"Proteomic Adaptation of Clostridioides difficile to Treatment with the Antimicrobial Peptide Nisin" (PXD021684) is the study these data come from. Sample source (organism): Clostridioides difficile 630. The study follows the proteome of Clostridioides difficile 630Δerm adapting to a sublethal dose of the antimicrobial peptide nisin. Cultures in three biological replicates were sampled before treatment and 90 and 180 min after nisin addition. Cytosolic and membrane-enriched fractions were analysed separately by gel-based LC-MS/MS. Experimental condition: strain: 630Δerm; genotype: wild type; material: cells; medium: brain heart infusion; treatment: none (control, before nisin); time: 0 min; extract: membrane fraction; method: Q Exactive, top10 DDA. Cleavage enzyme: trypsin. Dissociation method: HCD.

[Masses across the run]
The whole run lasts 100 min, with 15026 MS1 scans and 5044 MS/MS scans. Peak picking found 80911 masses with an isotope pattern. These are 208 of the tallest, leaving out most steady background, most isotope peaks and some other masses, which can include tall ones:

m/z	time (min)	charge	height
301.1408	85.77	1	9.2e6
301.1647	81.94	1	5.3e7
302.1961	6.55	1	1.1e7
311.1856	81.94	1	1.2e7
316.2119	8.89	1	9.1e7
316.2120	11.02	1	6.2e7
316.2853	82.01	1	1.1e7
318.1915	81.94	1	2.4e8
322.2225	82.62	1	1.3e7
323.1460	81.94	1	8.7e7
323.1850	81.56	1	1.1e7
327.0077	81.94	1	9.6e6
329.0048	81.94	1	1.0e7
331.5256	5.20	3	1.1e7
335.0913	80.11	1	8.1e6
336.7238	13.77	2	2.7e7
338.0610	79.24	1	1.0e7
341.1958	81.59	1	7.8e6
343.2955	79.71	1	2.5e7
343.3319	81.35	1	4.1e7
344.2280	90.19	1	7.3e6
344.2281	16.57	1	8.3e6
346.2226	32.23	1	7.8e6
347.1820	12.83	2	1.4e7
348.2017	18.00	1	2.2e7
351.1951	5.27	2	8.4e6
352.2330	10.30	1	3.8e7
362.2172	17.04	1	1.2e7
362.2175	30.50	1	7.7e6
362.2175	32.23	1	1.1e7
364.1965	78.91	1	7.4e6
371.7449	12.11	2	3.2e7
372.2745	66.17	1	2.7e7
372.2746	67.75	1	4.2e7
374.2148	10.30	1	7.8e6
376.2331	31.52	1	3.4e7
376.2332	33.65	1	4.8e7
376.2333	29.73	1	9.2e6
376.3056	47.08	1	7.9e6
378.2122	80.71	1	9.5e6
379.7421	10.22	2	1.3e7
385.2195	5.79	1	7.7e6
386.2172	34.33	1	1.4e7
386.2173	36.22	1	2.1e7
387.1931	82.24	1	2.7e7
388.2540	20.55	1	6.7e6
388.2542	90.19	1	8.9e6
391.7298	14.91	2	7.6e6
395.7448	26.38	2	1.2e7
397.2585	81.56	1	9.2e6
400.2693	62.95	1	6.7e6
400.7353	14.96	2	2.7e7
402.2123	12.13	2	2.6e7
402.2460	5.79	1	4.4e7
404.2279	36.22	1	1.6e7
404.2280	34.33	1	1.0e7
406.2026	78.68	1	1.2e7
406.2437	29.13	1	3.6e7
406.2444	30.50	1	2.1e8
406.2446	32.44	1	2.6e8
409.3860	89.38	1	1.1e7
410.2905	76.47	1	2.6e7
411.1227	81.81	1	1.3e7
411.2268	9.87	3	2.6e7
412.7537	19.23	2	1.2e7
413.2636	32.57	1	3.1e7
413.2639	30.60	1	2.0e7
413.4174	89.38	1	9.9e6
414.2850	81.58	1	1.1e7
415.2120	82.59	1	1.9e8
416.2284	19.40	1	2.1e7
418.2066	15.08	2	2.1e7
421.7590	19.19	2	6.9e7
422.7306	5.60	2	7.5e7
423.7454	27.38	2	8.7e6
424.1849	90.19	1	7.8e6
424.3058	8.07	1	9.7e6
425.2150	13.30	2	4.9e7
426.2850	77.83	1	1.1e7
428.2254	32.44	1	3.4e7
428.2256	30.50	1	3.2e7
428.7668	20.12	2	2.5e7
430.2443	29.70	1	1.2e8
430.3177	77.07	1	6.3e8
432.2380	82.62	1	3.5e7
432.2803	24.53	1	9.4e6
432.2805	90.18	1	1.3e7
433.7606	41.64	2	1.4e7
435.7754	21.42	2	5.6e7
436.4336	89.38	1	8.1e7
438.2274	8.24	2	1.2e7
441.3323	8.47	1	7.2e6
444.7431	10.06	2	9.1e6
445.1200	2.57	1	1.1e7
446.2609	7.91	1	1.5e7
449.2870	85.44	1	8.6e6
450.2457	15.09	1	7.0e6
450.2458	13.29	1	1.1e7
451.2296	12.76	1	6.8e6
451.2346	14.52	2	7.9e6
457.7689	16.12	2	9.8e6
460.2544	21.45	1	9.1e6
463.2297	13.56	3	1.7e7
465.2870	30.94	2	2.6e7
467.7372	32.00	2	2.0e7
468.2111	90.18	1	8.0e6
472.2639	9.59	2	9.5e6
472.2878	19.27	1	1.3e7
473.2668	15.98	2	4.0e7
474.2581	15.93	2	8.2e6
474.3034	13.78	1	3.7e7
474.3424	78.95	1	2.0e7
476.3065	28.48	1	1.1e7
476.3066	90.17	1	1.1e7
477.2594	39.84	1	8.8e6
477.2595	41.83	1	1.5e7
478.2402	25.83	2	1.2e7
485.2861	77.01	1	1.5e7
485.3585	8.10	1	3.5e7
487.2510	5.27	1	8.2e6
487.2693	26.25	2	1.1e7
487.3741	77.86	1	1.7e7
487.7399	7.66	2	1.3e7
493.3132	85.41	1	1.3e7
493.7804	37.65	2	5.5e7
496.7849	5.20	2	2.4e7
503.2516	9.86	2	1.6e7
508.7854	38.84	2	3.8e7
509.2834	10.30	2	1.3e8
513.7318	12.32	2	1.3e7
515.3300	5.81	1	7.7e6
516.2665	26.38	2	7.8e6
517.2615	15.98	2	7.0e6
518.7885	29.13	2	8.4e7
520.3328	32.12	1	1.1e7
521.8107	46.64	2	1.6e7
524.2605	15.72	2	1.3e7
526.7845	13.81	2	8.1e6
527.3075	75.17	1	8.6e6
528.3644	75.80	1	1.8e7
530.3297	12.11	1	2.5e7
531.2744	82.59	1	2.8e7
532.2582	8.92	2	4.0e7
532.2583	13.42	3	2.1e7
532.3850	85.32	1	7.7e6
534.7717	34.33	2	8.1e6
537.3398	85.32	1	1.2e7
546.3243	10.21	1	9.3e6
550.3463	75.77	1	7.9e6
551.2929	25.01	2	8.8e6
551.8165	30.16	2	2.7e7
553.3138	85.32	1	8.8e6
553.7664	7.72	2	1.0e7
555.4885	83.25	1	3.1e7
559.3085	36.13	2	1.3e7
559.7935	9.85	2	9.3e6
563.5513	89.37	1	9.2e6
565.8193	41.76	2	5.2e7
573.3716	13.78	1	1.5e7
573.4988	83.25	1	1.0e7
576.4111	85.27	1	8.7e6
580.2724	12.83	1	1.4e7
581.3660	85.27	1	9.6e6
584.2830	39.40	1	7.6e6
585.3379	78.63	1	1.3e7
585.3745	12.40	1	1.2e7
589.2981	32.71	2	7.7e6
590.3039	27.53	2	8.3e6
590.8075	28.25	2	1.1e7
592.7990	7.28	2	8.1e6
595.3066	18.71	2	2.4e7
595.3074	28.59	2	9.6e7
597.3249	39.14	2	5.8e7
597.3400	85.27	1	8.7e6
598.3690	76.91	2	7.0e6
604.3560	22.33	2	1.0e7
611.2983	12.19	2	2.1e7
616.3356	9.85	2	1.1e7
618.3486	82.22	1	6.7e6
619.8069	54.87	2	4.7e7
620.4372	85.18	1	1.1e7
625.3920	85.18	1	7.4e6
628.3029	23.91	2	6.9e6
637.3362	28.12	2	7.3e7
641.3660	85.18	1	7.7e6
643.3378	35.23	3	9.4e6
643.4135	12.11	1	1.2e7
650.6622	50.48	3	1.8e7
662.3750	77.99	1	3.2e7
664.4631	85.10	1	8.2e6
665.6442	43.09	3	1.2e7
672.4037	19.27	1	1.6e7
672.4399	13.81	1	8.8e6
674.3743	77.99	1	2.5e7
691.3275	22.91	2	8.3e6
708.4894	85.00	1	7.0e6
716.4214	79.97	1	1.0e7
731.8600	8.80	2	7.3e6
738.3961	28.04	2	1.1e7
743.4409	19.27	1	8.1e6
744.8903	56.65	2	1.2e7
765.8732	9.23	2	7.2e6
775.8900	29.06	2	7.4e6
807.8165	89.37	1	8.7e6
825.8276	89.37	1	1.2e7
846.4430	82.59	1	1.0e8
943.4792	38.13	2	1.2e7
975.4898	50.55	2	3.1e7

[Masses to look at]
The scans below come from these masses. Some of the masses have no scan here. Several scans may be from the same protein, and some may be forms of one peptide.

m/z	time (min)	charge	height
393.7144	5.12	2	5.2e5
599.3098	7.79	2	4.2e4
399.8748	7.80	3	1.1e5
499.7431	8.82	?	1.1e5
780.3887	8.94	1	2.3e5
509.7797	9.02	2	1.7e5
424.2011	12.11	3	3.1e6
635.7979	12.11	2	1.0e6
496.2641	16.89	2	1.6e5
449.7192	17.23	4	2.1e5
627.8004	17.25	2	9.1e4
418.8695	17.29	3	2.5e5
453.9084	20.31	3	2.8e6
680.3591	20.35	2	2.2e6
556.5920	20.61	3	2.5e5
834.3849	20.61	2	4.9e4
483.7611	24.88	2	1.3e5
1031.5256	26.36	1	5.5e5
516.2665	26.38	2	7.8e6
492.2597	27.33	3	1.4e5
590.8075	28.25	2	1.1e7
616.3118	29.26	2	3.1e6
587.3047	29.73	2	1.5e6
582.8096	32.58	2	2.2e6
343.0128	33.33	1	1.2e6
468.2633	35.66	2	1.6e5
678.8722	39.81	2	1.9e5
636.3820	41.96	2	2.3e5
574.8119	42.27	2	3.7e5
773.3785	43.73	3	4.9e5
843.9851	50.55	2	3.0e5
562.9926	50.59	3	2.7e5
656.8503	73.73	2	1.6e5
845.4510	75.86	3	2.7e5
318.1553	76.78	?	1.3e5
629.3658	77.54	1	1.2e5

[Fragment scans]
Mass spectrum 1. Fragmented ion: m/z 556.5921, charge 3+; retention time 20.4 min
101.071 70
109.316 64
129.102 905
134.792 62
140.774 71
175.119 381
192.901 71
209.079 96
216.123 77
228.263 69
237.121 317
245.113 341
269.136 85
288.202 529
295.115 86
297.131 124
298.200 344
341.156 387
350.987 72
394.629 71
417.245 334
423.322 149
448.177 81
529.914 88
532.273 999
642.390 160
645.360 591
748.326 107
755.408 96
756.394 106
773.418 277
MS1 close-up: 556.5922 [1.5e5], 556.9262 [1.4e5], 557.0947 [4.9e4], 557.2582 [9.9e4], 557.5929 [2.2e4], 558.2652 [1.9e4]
Annotated peaks: 532.273 (y4); 645.360 (y5); 288.202 (y2); 175.119 (y1); 417.245 (y3); 773.418 (y6); 748.326 (b6); 756.394 (y6-NH3); 755.408 (y6-H2O); 448.177 (b7^2); 101.071 (imm(Q))
Peptide: VKDEM(+15.99)EM(+15.99)QLDELR (0.98)

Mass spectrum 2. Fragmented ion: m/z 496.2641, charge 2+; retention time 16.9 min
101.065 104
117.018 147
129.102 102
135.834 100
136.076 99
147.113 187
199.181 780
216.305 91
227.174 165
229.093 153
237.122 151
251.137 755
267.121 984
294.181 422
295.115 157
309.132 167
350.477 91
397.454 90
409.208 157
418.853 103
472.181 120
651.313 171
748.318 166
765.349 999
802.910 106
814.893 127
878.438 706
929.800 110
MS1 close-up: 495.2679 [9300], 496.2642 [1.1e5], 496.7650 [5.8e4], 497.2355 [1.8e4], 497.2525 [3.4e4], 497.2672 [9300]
Annotated peaks: 765.349 (y6); 199.181 (a2); 878.438 (y7); 294.181 (y2); 147.113 (y1); 651.313 (y5); 748.318 (y6-NH3); 227.174 (b2); 409.208 (y3); 229.093 (internal-NN); 472.181 (internal-NNQD); 129.102 (y1-H2O)
Peptide: ILNNQDFK (0.99)

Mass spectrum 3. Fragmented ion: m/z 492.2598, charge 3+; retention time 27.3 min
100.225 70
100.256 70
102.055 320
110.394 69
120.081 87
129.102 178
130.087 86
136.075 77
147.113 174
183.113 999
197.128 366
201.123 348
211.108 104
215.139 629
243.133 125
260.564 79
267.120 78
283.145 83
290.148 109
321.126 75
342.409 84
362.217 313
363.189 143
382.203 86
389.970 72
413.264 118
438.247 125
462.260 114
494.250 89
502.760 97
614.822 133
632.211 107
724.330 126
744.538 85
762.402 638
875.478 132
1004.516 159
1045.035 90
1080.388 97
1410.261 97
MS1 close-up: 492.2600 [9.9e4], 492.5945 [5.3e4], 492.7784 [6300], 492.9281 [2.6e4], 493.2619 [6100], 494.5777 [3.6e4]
Annotated peaks: 762.402 (y7); 201.123 (a2); 102.055 (a1); 129.102 (y1-H2O); 147.113 (y1); 1004.516 (y9); 363.189 (y3); 614.822 (y11-H2O^2); 875.478 (y8); 438.247 (y8^2); 462.260 (y4); 211.108 (b2-H2O); 502.760 (y9^2); 494.250 (y9-NH3^2); 130.087 (y1-NH3)
Peptide: EVEIEIGDKVSEK (0.99)

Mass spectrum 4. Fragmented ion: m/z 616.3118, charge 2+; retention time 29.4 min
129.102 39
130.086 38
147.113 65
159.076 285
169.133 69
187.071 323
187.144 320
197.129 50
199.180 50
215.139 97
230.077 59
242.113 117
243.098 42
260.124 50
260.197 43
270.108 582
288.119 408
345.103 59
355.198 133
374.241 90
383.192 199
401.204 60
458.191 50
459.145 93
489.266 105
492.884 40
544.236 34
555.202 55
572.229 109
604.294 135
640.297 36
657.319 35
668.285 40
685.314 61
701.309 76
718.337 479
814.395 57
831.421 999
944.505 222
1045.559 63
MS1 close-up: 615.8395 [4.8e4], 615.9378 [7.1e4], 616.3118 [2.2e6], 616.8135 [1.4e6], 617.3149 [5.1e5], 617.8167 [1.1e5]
Annotated peaks: 831.421 (y7); 270.108 (b3-H2O); 718.337 (y6); 288.119 (b3); 187.071 (b2); 187.144 (internal-TI-CO); 159.076 (a2); 944.505 (y8); 383.192 (b4-H2O); 604.294 (y5); 489.266 (y4); 215.139 (internal-TI); 459.145 (internal-NDDN); 374.241 (y3); 701.309 (y6-NH3); 147.113 (y1); 1045.559 (y9); 401.204 (b4); 230.077 (internal-ND); 345.103 (internal-NDD); 814.395 (y7-NH3); 260.124 (a3); 458.191 (internal-LNDD); 197.129 (internal-TI-H2O); 260.197 (y2); 129.102 (y1-H2O); 130.086 (y1-NH3)
Peptide: DATILNDDNIK (0.99)

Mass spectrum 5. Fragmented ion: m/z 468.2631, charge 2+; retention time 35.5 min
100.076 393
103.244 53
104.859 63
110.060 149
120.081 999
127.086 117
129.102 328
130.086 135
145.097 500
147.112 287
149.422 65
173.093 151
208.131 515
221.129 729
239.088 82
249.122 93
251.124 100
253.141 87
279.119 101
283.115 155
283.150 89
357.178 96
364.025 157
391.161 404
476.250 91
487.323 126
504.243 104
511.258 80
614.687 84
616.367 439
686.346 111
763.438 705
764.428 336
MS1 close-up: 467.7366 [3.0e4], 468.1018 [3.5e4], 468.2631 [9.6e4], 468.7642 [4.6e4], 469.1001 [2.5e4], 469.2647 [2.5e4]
Annotated peaks: 120.081 (imm(F)); 221.129 (internal-TF-CO); 763.438 (y6); 145.097 (a2); 616.367 (y5); 391.161 (internal-FEN); 129.102 (y1-H2O); 147.112 (y1); 173.093 (b2); 130.086 (y1-NH3); 487.323 (y4); 504.243 (internal-FENL); 357.178 (internal-ENL); 249.122 (internal-TF)
Peptide: ATFENLIK (0.98)

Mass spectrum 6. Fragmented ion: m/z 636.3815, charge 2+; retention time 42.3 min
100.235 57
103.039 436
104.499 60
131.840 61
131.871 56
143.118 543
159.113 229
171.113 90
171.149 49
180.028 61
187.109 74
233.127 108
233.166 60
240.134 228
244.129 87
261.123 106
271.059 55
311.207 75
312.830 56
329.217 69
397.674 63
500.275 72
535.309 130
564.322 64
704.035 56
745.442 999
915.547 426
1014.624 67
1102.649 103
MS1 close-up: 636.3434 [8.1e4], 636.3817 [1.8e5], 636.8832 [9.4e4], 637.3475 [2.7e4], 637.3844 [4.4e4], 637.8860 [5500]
Annotated peaks: 745.442 (y7); 143.118 (a2); 915.547 (y9); 159.113 (internal-SV-CO); 240.134 (b3-H2O); 535.309 (y5); 171.113 (b2); 244.129 (internal-SVG); 187.109 (internal-SV); 500.275 (internal-PITST); 329.217 (y3-H2O); 1014.624 (y10)
Peptide: GISVGIPITSTVK (0.90)

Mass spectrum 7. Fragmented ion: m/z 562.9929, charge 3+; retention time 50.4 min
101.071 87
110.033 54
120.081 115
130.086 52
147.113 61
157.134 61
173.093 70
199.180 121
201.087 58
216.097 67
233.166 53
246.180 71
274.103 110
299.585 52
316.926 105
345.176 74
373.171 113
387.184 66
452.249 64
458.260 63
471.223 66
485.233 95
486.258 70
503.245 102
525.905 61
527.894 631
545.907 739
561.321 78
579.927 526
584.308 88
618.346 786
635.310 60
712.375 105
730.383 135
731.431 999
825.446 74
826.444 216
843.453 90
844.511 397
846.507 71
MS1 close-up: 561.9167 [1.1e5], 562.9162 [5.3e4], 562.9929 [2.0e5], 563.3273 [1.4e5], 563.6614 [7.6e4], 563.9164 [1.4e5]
Annotated peaks: 731.431 (y7); 618.346 (y6); 844.511 (y8); 826.444 (b8-NH3); 730.383 (b7); 373.171 (internal-GTDV); 274.103 (internal-GTD); 712.375 (b7-H2O); 503.245 (b5); 485.233 (b5-H2O); 843.453 (b8); 584.308 (b6-H2O); 101.071 (imm(Q)); 561.321 (y5); 825.446 (b8-H2O); 246.180 (y2); 216.097 (internal-NT); 387.184 (internal-IGTD); 147.113 (y1); 130.086 (y1-NH3)
Peptide: LSNTSVQIIIGTDVVK (0.99)

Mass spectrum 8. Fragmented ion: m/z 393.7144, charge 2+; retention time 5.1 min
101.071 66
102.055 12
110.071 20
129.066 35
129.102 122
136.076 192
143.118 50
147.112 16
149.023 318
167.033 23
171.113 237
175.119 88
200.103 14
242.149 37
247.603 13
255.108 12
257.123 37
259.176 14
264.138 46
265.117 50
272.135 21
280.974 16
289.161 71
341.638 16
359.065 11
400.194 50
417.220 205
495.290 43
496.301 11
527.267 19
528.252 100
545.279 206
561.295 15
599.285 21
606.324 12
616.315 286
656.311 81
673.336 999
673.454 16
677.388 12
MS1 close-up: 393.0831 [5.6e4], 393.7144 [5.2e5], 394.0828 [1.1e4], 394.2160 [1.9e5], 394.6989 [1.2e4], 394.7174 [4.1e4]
Annotated peaks: 673.336 (y6); 616.315 (y5); 171.113 (b2); 545.279 (y4); 417.220 (y3); 528.252 (y4-NH3); 175.119 (y1); 656.311 (y6-NH3); 289.161 (y2); 101.071 (imm(Q)); 400.194 (y3-NH3); 143.118 (a2); 242.149 (b3); 257.123 (internal-QQ); 129.066 (internal-GA); 272.135 (y2-NH3); 599.285 (y5-NH3); 527.267 (y4-H2O); 200.103 (internal-AQ)
Peptide: LGAQQNR (0.99)

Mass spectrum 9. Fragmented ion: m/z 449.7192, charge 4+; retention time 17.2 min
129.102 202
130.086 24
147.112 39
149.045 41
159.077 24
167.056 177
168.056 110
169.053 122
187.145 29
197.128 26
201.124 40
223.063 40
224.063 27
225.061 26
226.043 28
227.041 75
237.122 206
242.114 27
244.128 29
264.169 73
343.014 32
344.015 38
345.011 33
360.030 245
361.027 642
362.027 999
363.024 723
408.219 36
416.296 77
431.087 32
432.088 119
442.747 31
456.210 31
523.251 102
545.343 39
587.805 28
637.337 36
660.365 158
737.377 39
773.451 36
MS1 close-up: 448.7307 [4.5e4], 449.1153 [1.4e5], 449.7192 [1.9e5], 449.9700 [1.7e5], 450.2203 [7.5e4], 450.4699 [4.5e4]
Against scan 1, the neutral mass is about 128.09 Da heavier. Shifted by that mass: scan 1's y2 to 416.296 (y3 here), y3 to 545.343 (y4 here), y4 to 660.365 (y5 here), y5 to 773.451 (y6 here).
Annotated peaks: 129.102 (y1-H2O); 660.365 (y5); 416.296 (y3); 264.169 (y4-H2O^2); 147.112 (y1); 545.343 (y4); 773.451 (y6); 442.747 (y7-NH3^2); 130.086 (y1-NH3)
Peptide: VKDEM(+15.99)EM(+15.99)QLDELRK (0.90)

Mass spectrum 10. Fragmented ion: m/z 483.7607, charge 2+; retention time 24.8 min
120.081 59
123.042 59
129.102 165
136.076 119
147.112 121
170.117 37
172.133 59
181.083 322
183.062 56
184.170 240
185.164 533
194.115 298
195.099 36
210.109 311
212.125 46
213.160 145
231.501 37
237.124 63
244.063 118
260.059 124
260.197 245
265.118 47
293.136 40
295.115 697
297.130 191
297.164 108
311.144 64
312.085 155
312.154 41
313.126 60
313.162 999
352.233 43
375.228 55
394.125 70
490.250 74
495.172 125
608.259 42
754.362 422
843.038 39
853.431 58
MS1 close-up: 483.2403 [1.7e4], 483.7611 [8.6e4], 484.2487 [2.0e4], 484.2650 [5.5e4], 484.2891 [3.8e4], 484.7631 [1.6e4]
Annotated peaks: 185.164 (a2); 754.362 (y6); 260.197 (y2); 129.102 (y1-H2O); 213.160 (b2); 495.172 (internal-TYDD); 147.112 (y1); 136.076 (imm(Y)); 490.250 (y4); 394.125 (internal-YDD); 853.431 (y7); 375.228 (y3)
Peptide: IVTYDDLK (0.99)

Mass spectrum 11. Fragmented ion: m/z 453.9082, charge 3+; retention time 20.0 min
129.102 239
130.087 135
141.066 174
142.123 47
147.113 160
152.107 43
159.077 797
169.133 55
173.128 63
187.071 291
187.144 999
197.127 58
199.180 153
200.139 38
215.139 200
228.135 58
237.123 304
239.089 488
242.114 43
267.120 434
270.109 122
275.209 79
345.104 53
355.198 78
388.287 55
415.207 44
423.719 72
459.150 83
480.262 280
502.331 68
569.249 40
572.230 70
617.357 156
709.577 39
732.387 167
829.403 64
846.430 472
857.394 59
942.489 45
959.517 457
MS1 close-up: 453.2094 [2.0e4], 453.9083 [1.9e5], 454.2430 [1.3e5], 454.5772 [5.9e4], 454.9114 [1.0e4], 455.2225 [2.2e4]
Against scan 4, this peptide measures about 128.09 Da heavier. Shared peaks include scan 4's b2 and y1. Shifted by that mass: that scan's y2 to 388.287 (y3 here), y3 to 502.331 (y4 here), y4 to 617.357 (y5 here), y5 to 732.387 (y6 here), y6 to 846.430 (y7 here).
Annotated peaks: 187.144 (internal-TI-CO); 159.077 (a2); 846.430 (y7); 959.517 (y8); 187.071 (b2); 480.262 (y8^2); 129.102 (y1-H2O); 215.139 (internal-TI); 732.387 (y6); 147.113 (y1); 617.357 (y5); 130.087 (y1-NH3); 270.109 (b3-H2O); 459.150 (internal-NDDN); 275.209 (y2); 423.719 (y7^2); 502.331 (y4); 829.403 (y7-NH3); 228.135 (internal-LN); 197.127 (internal-TI-H2O); 388.287 (y3); 345.104 (internal-NDD); 942.489 (y8-NH3); 415.207 (y7-NH3^2); 200.139 (internal-LN-CO)
Peptide: DATILNDDNIKK (0.99)

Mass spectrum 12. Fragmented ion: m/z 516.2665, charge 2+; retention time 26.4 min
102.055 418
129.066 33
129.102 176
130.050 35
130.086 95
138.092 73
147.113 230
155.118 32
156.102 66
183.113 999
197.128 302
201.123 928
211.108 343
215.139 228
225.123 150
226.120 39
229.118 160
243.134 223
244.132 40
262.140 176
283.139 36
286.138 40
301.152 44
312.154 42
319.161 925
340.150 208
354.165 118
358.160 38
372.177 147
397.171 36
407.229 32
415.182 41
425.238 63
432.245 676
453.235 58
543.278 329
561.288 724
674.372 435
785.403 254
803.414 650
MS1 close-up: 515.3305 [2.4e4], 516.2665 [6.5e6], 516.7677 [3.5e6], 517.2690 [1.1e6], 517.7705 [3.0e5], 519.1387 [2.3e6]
Against scan 3, the neutral mass is about 443.24 Da lighter. The peaks in common include that scan's y1. Shifted by that mass: that scan's y7 to 319.161 (y3 here), y8 to 432.245 (y4 here), y9 to 561.288 (y5 here).
Annotated peaks: 201.123 (a2); 319.161 (y3); 561.288 (y5); 432.245 (y4); 803.414 (y7); 674.372 (y6); 102.055 (a1); 211.108 (b2-H2O); 543.278 (y5-H2O); 785.403 (y7-H2O); 147.113 (y1); 215.139 (internal-EI-CO); 243.134 (internal-EI); 340.150 (b3-H2O); 262.140 (y2); 129.102 (y1-H2O); 229.118 (b2); 225.123 (internal-EI-H2O); 372.177 (internal-EIE); 354.165 (internal-EIE-H2O); 130.086 (y1-NH3); 453.235 (b4-H2O); 301.152 (y3-H2O); 415.182 (internal-EIGD); 244.132 (y2-H2O); 286.138 (internal-IGD); 358.160 (b3)
Peptide: EVEIEIGDK (0.99)

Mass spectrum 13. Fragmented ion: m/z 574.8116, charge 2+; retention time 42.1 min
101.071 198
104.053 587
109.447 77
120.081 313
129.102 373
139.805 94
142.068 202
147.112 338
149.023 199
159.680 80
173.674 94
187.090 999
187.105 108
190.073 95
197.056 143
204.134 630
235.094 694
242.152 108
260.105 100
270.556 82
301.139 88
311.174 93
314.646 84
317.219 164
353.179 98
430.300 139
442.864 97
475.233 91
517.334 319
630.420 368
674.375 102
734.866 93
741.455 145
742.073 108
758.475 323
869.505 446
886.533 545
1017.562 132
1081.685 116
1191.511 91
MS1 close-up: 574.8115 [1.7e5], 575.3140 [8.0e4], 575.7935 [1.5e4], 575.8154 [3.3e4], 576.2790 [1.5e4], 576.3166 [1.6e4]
Annotated peaks: 235.094 (a2); 204.134 (y2); 104.053 (imm(M)); 886.533 (y8); 869.505 (y8-NH3); 129.102 (y1-H2O); 630.420 (y6); 147.112 (y1); 758.475 (y7); 517.334 (y5); 101.071 (imm(Q)); 317.219 (y3); 741.455 (y7-NH3); 430.300 (y4); 1017.562 (y9); 187.105 (y2-NH3); 260.105 (internal-MQ)
Peptide: MMQQLSLLGK (0.99)

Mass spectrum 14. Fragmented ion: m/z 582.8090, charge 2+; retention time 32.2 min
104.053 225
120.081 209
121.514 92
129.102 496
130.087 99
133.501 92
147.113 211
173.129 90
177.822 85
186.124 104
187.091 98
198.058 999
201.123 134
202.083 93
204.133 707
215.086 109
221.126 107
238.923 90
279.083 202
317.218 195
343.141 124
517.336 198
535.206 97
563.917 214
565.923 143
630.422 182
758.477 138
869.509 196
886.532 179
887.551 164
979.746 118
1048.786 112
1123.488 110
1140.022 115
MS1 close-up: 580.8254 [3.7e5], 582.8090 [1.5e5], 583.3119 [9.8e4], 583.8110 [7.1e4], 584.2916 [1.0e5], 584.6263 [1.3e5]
Against scan 13, this peptide measures about 15.99 Da heavier. Shared peaks include scan 13's y1, y2, y3, y5, y6, y7 and y8.
Annotated peaks: 204.133 (y2); 129.102 (y1-H2O); 104.053 (imm(M)); 147.113 (y1); 279.083 (b2); 517.336 (y5); 869.509 (y8-NH3); 317.218 (y3); 630.422 (y6); 886.532 (y8); 758.477 (y7); 201.123 (internal-LS); 343.141 (b3-CH4SO); 215.086 (b2-CH4SO); 186.124 (y2-H2O); 130.087 (y1-NH3); 535.206 (b4); 173.129 (internal-LS-CO)
Peptide: M(+15.99)MQQLSLLGK (0.55); alternatively MM(+15.99)QQLSLLGK (0.45)
Localization is not certain.

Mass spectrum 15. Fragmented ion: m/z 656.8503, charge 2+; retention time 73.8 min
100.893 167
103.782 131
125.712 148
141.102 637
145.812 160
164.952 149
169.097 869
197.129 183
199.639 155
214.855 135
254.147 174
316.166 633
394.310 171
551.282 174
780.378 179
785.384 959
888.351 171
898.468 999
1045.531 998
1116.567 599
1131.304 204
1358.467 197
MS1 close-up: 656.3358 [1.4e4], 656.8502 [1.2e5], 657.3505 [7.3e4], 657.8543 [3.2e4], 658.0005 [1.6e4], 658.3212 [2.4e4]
Annotated peaks: 898.468 (y8); 1045.531 (y9); 785.384 (y7); 169.097 (internal-PA); 141.102 (internal-PA-CO); 316.166 (internal-PAF); 1116.567 (y10); 197.129 (b2); 551.282 (y5)
Peptide: VPAFLSFFAGEK (0.90)

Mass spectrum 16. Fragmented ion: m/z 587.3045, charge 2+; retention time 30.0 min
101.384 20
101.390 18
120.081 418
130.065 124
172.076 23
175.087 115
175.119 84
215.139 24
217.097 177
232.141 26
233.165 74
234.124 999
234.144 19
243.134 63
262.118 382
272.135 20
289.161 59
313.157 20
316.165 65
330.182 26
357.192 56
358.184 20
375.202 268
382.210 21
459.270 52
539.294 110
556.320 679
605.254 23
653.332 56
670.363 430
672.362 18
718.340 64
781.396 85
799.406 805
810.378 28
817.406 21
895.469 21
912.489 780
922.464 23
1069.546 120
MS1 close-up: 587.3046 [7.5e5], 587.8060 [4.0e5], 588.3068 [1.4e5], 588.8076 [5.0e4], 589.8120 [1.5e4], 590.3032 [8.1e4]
Annotated peaks: 234.124 (a2); 799.406 (y7); 912.489 (y8); 556.320 (y5); 670.363 (y6); 120.081 (imm(F)); 262.118 (b2); 375.202 (b3); 539.294 (y5-NH3); 781.396 (y7-H2O); 175.119 (y1); 243.134 (internal-IE); 289.161 (y2); 357.192 (b3-H2O); 653.332 (y6-NH3); 459.270 (y4); 215.139 (internal-IE-CO); 382.210 (internal-NPGL); 895.469 (y8-NH3); 272.135 (y2-NH3)
Peptide: NFIENPGLNR (0.99)

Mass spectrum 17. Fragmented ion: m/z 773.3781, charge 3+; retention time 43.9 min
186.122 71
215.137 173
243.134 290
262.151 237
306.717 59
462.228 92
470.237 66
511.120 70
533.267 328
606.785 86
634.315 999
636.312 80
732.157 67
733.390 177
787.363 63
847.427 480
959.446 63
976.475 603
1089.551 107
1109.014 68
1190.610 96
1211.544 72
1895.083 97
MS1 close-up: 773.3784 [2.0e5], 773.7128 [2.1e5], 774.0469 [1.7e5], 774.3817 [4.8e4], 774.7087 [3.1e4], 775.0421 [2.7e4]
Annotated peaks: 634.315 (y6); 976.475 (y9); 847.427 (y8); 533.267 (y5); 243.134 (b2); 262.151 (y2); 733.390 (y7); 215.137 (a2); 1089.551 (y10); 1190.610 (y11); 462.228 (y4); 470.237 (internal-QNNL); 959.446 (y9-NH3); 787.363 (b7)
Peptide: LESTQNNLNNTLENVTAAESR (0.65); alternatively LESTQNNLNNTIENVTAAESR (0.30)
The sequence fits with Ile and with Leu.

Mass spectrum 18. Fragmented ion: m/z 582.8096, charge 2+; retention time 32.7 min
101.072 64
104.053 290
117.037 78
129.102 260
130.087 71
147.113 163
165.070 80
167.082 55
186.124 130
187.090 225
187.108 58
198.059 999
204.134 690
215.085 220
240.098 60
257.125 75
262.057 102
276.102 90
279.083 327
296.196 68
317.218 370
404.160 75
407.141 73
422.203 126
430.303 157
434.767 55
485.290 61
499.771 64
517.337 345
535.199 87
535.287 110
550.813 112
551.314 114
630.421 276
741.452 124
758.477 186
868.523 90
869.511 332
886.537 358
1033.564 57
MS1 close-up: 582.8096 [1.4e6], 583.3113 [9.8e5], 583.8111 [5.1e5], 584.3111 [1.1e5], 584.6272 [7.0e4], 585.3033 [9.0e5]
Compared with scan 13, this peptide measures about 16.00 Da heavier. Shared peaks include that scan's y1, y2, y3, y4, y5, y6, y7 and y8. Shifted by that mass: that scan's y9 to 1033.564.
Annotated peaks: 204.134 (y2); 317.218 (y3); 886.537 (y8); 517.337 (y5); 869.511 (y8-NH3); 279.083 (b2); 104.053 (imm(M)); 630.421 (y6); 129.102 (y1-H2O); 215.085 (b2-CH4SO); 758.477 (y7); 147.113 (y1); 430.303 (y4); 186.124 (y2-H2O); 741.452 (y7-NH3); 551.314 (prec-CH4SO^2 M+1); 550.813 (prec-CH4SO^2); 868.523 (y8-H2O); 276.102 (internal-M(+15.99)Q); 535.199 (b4); 404.160 (internal-M(+15.99)QQ); 257.125 (internal-QQ); 407.141 (b3); 130.087 (y1-NH3); 101.072 (imm(Q)); 187.108 (y2-NH3); 1033.564 (y9); 434.767 (y8-H2O^2)
Peptide: MM(+15.99)QQLSLLGK (0.90); alternatively M(+15.99)MQQLSLLGK (0.05)
Localization is not certain.

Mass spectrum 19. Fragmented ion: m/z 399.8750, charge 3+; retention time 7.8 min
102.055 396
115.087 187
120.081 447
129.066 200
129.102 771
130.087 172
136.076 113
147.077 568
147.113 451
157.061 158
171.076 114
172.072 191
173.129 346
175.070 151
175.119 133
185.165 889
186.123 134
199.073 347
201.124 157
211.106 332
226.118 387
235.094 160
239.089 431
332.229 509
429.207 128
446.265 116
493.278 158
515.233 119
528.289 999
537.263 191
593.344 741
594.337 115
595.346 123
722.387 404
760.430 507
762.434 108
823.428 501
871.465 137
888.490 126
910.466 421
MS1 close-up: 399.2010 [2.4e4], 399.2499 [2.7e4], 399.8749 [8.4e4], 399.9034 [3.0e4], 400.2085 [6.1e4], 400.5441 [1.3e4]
Annotated peaks: 129.102 (y1-H2O); 593.344 (y5); 332.229 (y3); 823.428 (y7); 147.113 (y1); 120.081 (imm(F)); 910.466 (y8); 722.387 (y6); 102.055 (imm(E)); 173.129 (a2); 130.087 (y1-NH3); 201.124 (b2); 446.265 (y4)
Peptide: ISSSTEFNGKK (0.99)

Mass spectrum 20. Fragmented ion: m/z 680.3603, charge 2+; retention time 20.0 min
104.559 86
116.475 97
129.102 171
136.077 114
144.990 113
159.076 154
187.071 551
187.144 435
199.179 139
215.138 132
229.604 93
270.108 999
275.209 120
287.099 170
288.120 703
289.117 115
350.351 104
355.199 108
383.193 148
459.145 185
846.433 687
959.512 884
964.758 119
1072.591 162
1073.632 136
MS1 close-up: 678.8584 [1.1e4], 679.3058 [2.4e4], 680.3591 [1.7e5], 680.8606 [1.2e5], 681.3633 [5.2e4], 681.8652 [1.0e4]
The same neutral mass as scan 11, in a different charge state and at about the same time. Recurring here: that scan's b2, y2, y7 and y8.
Annotated peaks: 270.108 (b3-H2O); 959.512 (y8); 288.120 (b3); 846.433 (y7); 187.071 (b2); 187.144 (internal-TI-CO); 459.145 (internal-NDDN); 129.102 (y1-H2O); 1072.591 (y9); 159.076 (a2); 383.193 (b4-H2O); 215.138 (internal-TI); 275.209 (y2)
Peptide: DATILNDDNIKK (0.90)

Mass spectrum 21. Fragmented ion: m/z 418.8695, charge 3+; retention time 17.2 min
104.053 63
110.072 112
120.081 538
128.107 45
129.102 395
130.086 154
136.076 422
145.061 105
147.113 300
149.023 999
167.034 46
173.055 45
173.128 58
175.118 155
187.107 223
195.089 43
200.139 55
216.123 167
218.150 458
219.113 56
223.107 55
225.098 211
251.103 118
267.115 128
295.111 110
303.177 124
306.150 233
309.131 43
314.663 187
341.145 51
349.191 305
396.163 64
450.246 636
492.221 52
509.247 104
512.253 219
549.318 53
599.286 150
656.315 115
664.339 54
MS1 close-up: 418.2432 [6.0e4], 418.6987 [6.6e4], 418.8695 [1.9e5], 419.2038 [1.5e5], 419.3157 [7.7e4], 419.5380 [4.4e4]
Annotated peaks: 120.081 (imm(F)); 218.150 (y2); 136.076 (imm(Y)); 129.102 (y1-H2O); 349.191 (y3); 147.113 (y1); 512.253 (y4); 225.098 (internal-SH); 130.086 (y1-NH3); 599.286 (y5); 267.115 (internal-YM-CO); 251.103 (internal-SY); 656.315 (b6); 110.072 (imm(H)); 295.111 (internal-YM); 509.247 (b5); 396.163 (internal-SHGN); 104.053 (imm(M)); 173.128 (a2); 223.107 (internal-SY-CO); 200.139 (y2-H2O); 492.221 (b5-NH3); 309.131 (internal-HGN); 195.089 (internal-HG)
Peptide: LSHGNFSYMAK (0.99)

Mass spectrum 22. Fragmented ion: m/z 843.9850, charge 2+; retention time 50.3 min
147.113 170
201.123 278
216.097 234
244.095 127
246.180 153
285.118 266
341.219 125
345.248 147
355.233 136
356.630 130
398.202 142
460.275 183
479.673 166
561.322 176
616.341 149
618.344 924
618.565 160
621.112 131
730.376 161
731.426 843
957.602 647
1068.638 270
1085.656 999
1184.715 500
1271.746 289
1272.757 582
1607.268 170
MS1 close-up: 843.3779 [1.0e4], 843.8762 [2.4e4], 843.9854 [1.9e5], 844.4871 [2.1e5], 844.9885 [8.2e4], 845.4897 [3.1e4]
Same neutral mass as scan 7, in a different charge state and at about the same time. The peaks in common include that scan's b7, y1, y2, y5, y6 and y7.
Annotated peaks: 1085.656 (y10); 618.344 (y6); 731.426 (y7); 957.602 (y9); 1184.715 (y11); 1271.746 (y12); 201.123 (b2); 1068.638 (y10-NH3); 216.097 (internal-NT); 460.275 (y4); 561.322 (y5); 147.113 (y1); 730.376 (b7); 246.180 (y2); 345.248 (y3); 398.202 (b4-H2O); 355.233 (internal-QII); 341.219 (internal-VQI)
Peptide: LSNTSVQIIIGTDVVK (0.99)

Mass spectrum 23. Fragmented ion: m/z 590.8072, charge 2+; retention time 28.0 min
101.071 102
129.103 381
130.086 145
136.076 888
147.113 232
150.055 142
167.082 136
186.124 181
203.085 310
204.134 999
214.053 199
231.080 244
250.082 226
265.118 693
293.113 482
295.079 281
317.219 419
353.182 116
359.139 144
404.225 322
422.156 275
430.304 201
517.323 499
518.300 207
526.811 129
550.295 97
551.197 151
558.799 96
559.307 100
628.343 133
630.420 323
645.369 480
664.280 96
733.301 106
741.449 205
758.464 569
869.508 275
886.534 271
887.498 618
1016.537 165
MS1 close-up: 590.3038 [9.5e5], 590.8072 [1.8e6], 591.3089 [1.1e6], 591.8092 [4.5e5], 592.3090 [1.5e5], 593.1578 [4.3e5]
Against scan 18, the neutral mass is about 16.00 Da heavier. The peaks in common include scan 18's y1, y2, y3, y4, y6 and y8. Shifted by that mass: that scan's b2 to 295.079, b4 to 551.197.
Annotated peaks: 204.134 (y2); 317.219 (y3); 129.103 (y1-H2O); 630.420 (y6); 295.079 (b2); 869.508 (y8-NH3); 886.534 (y8); 231.080 (b2-CH4SO); 147.113 (y1); 741.449 (y7-NH3); 430.304 (y4); 186.124 (y2-H2O); 1016.537 (y9-NH3); 551.197 (b4); 130.086 (y1-NH3); 359.139 (b3-CH4SO); 733.301 (b6-H2O); 101.071 (imm(Q)); 664.280 (b5)
Peptide: M(+15.99)M(+15.99)QQLSLLGK (0.99)
Probably mixed in: YEELQITAGR, 2+, precursor 590.30. Ions: 293.113 (b2); 404.225 (y4); 422.156 (b3); 645.369 (y6); 887.498 (y8)

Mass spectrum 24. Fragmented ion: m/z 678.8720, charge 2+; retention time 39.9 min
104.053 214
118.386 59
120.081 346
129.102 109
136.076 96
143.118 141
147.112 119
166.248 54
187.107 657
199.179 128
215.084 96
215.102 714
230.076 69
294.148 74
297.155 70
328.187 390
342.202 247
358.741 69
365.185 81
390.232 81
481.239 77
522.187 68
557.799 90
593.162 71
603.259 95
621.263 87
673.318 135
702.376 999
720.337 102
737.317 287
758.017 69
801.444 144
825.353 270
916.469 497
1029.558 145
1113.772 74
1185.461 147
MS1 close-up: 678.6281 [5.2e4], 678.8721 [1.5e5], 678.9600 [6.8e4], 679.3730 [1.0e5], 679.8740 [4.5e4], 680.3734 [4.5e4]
Annotated peaks: 702.376 (y8); 215.102 (b2); 187.107 (a2); 916.469 (y10); 328.187 (b3); 342.202 (internal-IID); 1029.558 (y11); 801.444 (y9); 147.112 (y1); 129.102 (y1-H2O); 390.232 (y4)
Peptide: DVIIDVPSGASVGK (0.99)

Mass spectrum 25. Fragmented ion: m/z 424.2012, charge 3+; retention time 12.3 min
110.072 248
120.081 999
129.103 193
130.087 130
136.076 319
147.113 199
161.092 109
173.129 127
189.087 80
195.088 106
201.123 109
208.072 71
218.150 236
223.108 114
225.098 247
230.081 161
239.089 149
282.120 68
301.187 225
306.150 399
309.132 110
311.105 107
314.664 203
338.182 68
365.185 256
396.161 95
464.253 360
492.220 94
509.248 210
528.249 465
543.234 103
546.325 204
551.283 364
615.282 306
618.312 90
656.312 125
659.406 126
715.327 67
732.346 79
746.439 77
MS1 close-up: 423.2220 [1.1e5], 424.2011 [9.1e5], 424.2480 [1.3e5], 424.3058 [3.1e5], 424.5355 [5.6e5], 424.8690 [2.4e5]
Against scan 21, the neutral mass is about 16.00 Da heavier. Shared peaks include scan 21's b5, b6, y1 and y2. Moved by the same mass: scan 21's y3 to 365.185, y4 to 528.249, y5 to 615.282.
Annotated peaks: 120.081 (imm(F)); 528.249 (y4); 551.283 (y5-CH4SO); 464.253 (y4-CH4SO); 136.076 (imm(Y)); 615.282 (y5); 365.185 (y3); 110.072 (imm(H)); 225.098 (internal-SH); 218.150 (y2); 301.187 (y3-CH4SO); 509.248 (b5); 147.113 (y1); 129.103 (y1-H2O); 130.087 (y1-NH3); 173.129 (a2); 656.312 (b6); 309.132 (internal-HGN); 201.123 (b2); 311.105 (internal-YM(+15.99)); 195.088 (internal-HG); 396.161 (internal-SHGN); 492.220 (b5-NH3); 282.120 (internal-SHG); 338.182 (b3)
Peptide: LSHGNFSYM(+15.99)AK (0.99)

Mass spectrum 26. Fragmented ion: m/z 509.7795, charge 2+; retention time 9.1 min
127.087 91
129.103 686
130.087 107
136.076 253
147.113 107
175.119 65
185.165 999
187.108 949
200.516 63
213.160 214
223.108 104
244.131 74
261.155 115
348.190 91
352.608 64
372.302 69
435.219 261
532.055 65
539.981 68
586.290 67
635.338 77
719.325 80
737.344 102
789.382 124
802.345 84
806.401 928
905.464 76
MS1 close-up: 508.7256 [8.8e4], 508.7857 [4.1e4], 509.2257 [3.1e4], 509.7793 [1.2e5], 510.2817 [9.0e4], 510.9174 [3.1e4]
Annotated peaks: 185.165 (a2); 806.401 (y8); 129.103 (y1-H2O); 435.219 (y4); 213.160 (b2); 789.382 (y8-NH3); 261.155 (y2); 130.087 (y1-NH3); 147.113 (y1); 348.190 (y3); 635.338 (y6); 905.464 (y9); 244.131 (y2-NH3)
Peptide: LVGNSISSNK (0.99)

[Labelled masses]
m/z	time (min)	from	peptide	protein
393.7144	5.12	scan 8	LGAQQNR	fliC
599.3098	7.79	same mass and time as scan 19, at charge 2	ISSSTEFNGKK	fliC
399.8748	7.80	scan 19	ISSSTEFNGKK	fliC
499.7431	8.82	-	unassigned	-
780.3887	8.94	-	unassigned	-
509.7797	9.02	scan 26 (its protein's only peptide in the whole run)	LVGNSISSNK	tuaG (rests on one peptide)
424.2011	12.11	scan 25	LSHGNFSYM(+15.99)AK	PTS system, glucose-like IIBC component (Q184S5)
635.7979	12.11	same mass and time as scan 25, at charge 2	LSHGNFSYM(+15.99)AK	PTS system, glucose-like IIBC component (Q184S5)
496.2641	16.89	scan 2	ILNNQDFK	uraA
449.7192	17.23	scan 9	VKDEM(+15.99)EM(+15.99)QLDELRK	PTS system, glucose-like IIBC component (Q184S5)
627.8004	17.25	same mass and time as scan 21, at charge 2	LSHGNFSYMAK	PTS system, glucose-like IIBC component (Q184S5)
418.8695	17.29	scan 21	LSHGNFSYMAK	PTS system, glucose-like IIBC component (Q184S5)
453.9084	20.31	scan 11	DATILNDDNIKK	PTS system, glucose-like IIBC component (Q184S5)
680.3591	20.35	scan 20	DATILNDDNIKK	PTS system, glucose-like IIBC component (Q184S5)
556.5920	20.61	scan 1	VKDEM(+15.99)EM(+15.99)QLDELR	PTS system, glucose-like IIBC component (Q184S5)
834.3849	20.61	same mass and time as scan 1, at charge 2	VKDEM(+15.99)EM(+15.99)QLDELR	PTS system, glucose-like IIBC component (Q184S5)
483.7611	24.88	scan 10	IVTYDDLK	mltG
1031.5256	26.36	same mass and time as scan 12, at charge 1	EVEIEIGDK	PTS system, glucose-like IIBC component (Q184S5)
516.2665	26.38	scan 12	EVEIEIGDK	PTS system, glucose-like IIBC component (Q184S5)
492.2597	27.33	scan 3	EVEIEIGDKVSEK	PTS system, glucose-like IIBC component (Q184S5)
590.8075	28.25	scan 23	M(+15.99)M(+15.99)QQLSLLGK	PTS system, glucose-like IIBC component (Q184S5)
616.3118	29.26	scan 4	DATILNDDNIK	PTS system, glucose-like IIBC component (Q184S5)
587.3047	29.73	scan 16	NFIENPGLNR	uraA
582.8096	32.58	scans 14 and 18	MM(+15.99)QQLSLLGK (site uncertain)	PTS system, glucose-like IIBC component (Q184S5)
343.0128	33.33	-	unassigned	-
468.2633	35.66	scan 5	ATFENLIK	mltG
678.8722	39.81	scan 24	DVIIDVPSGASVGK	mltG
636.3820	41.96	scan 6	GISVGIPITSTVK	uraA
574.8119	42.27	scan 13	MMQQLSLLGK	PTS system, glucose-like IIBC component (Q184S5)
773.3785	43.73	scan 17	LESTQNNLNNTLENVTAAESR (I or L uncertain)	fliC
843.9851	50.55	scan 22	LSNTSVQIIIGTDVVK	PTS system, glucose-like IIBC component (Q184S5)
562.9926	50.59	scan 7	LSNTSVQIIIGTDVVK	PTS system, glucose-like IIBC component (Q184S5)
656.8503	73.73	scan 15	VPAFLSFFAGEK	PTS system, glucose-like IIBC component (Q184S5)
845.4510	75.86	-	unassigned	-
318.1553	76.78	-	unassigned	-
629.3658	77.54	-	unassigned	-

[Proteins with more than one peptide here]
- Scans 1, 3, 4, 7, 9, 11, 12, 13, 14, 15, 18, 20, 21, 22, 23 and 25: 10 peptides of PTS system, glucose-like IIBC component (CD630_30890, Q184S5). These scans cover residues 1-10, 119-130, 366-378, 384-394, 422-433 and 442-471 of its 475 residues.
- Scans 2, 6 and 16: 3 peptides of ABC-type transport system, uracil-specific permease (uraA, Q182T4). These scans cover residues 234-243, 363-375 and 392-399 of its 403 residues.
- Scans 5, 10 and 24: 3 peptides of Endolytic murein transglycosylase (mltG, Q18B90). These scans cover residues 40-53, 139-146 and 267-274 of its 359 residues.
- Scans 8, 17 and 19: 3 peptides of Flagellin (fliC, Q18CX7). These scans cover residues 124-134 and 221-248 of its 290 residues.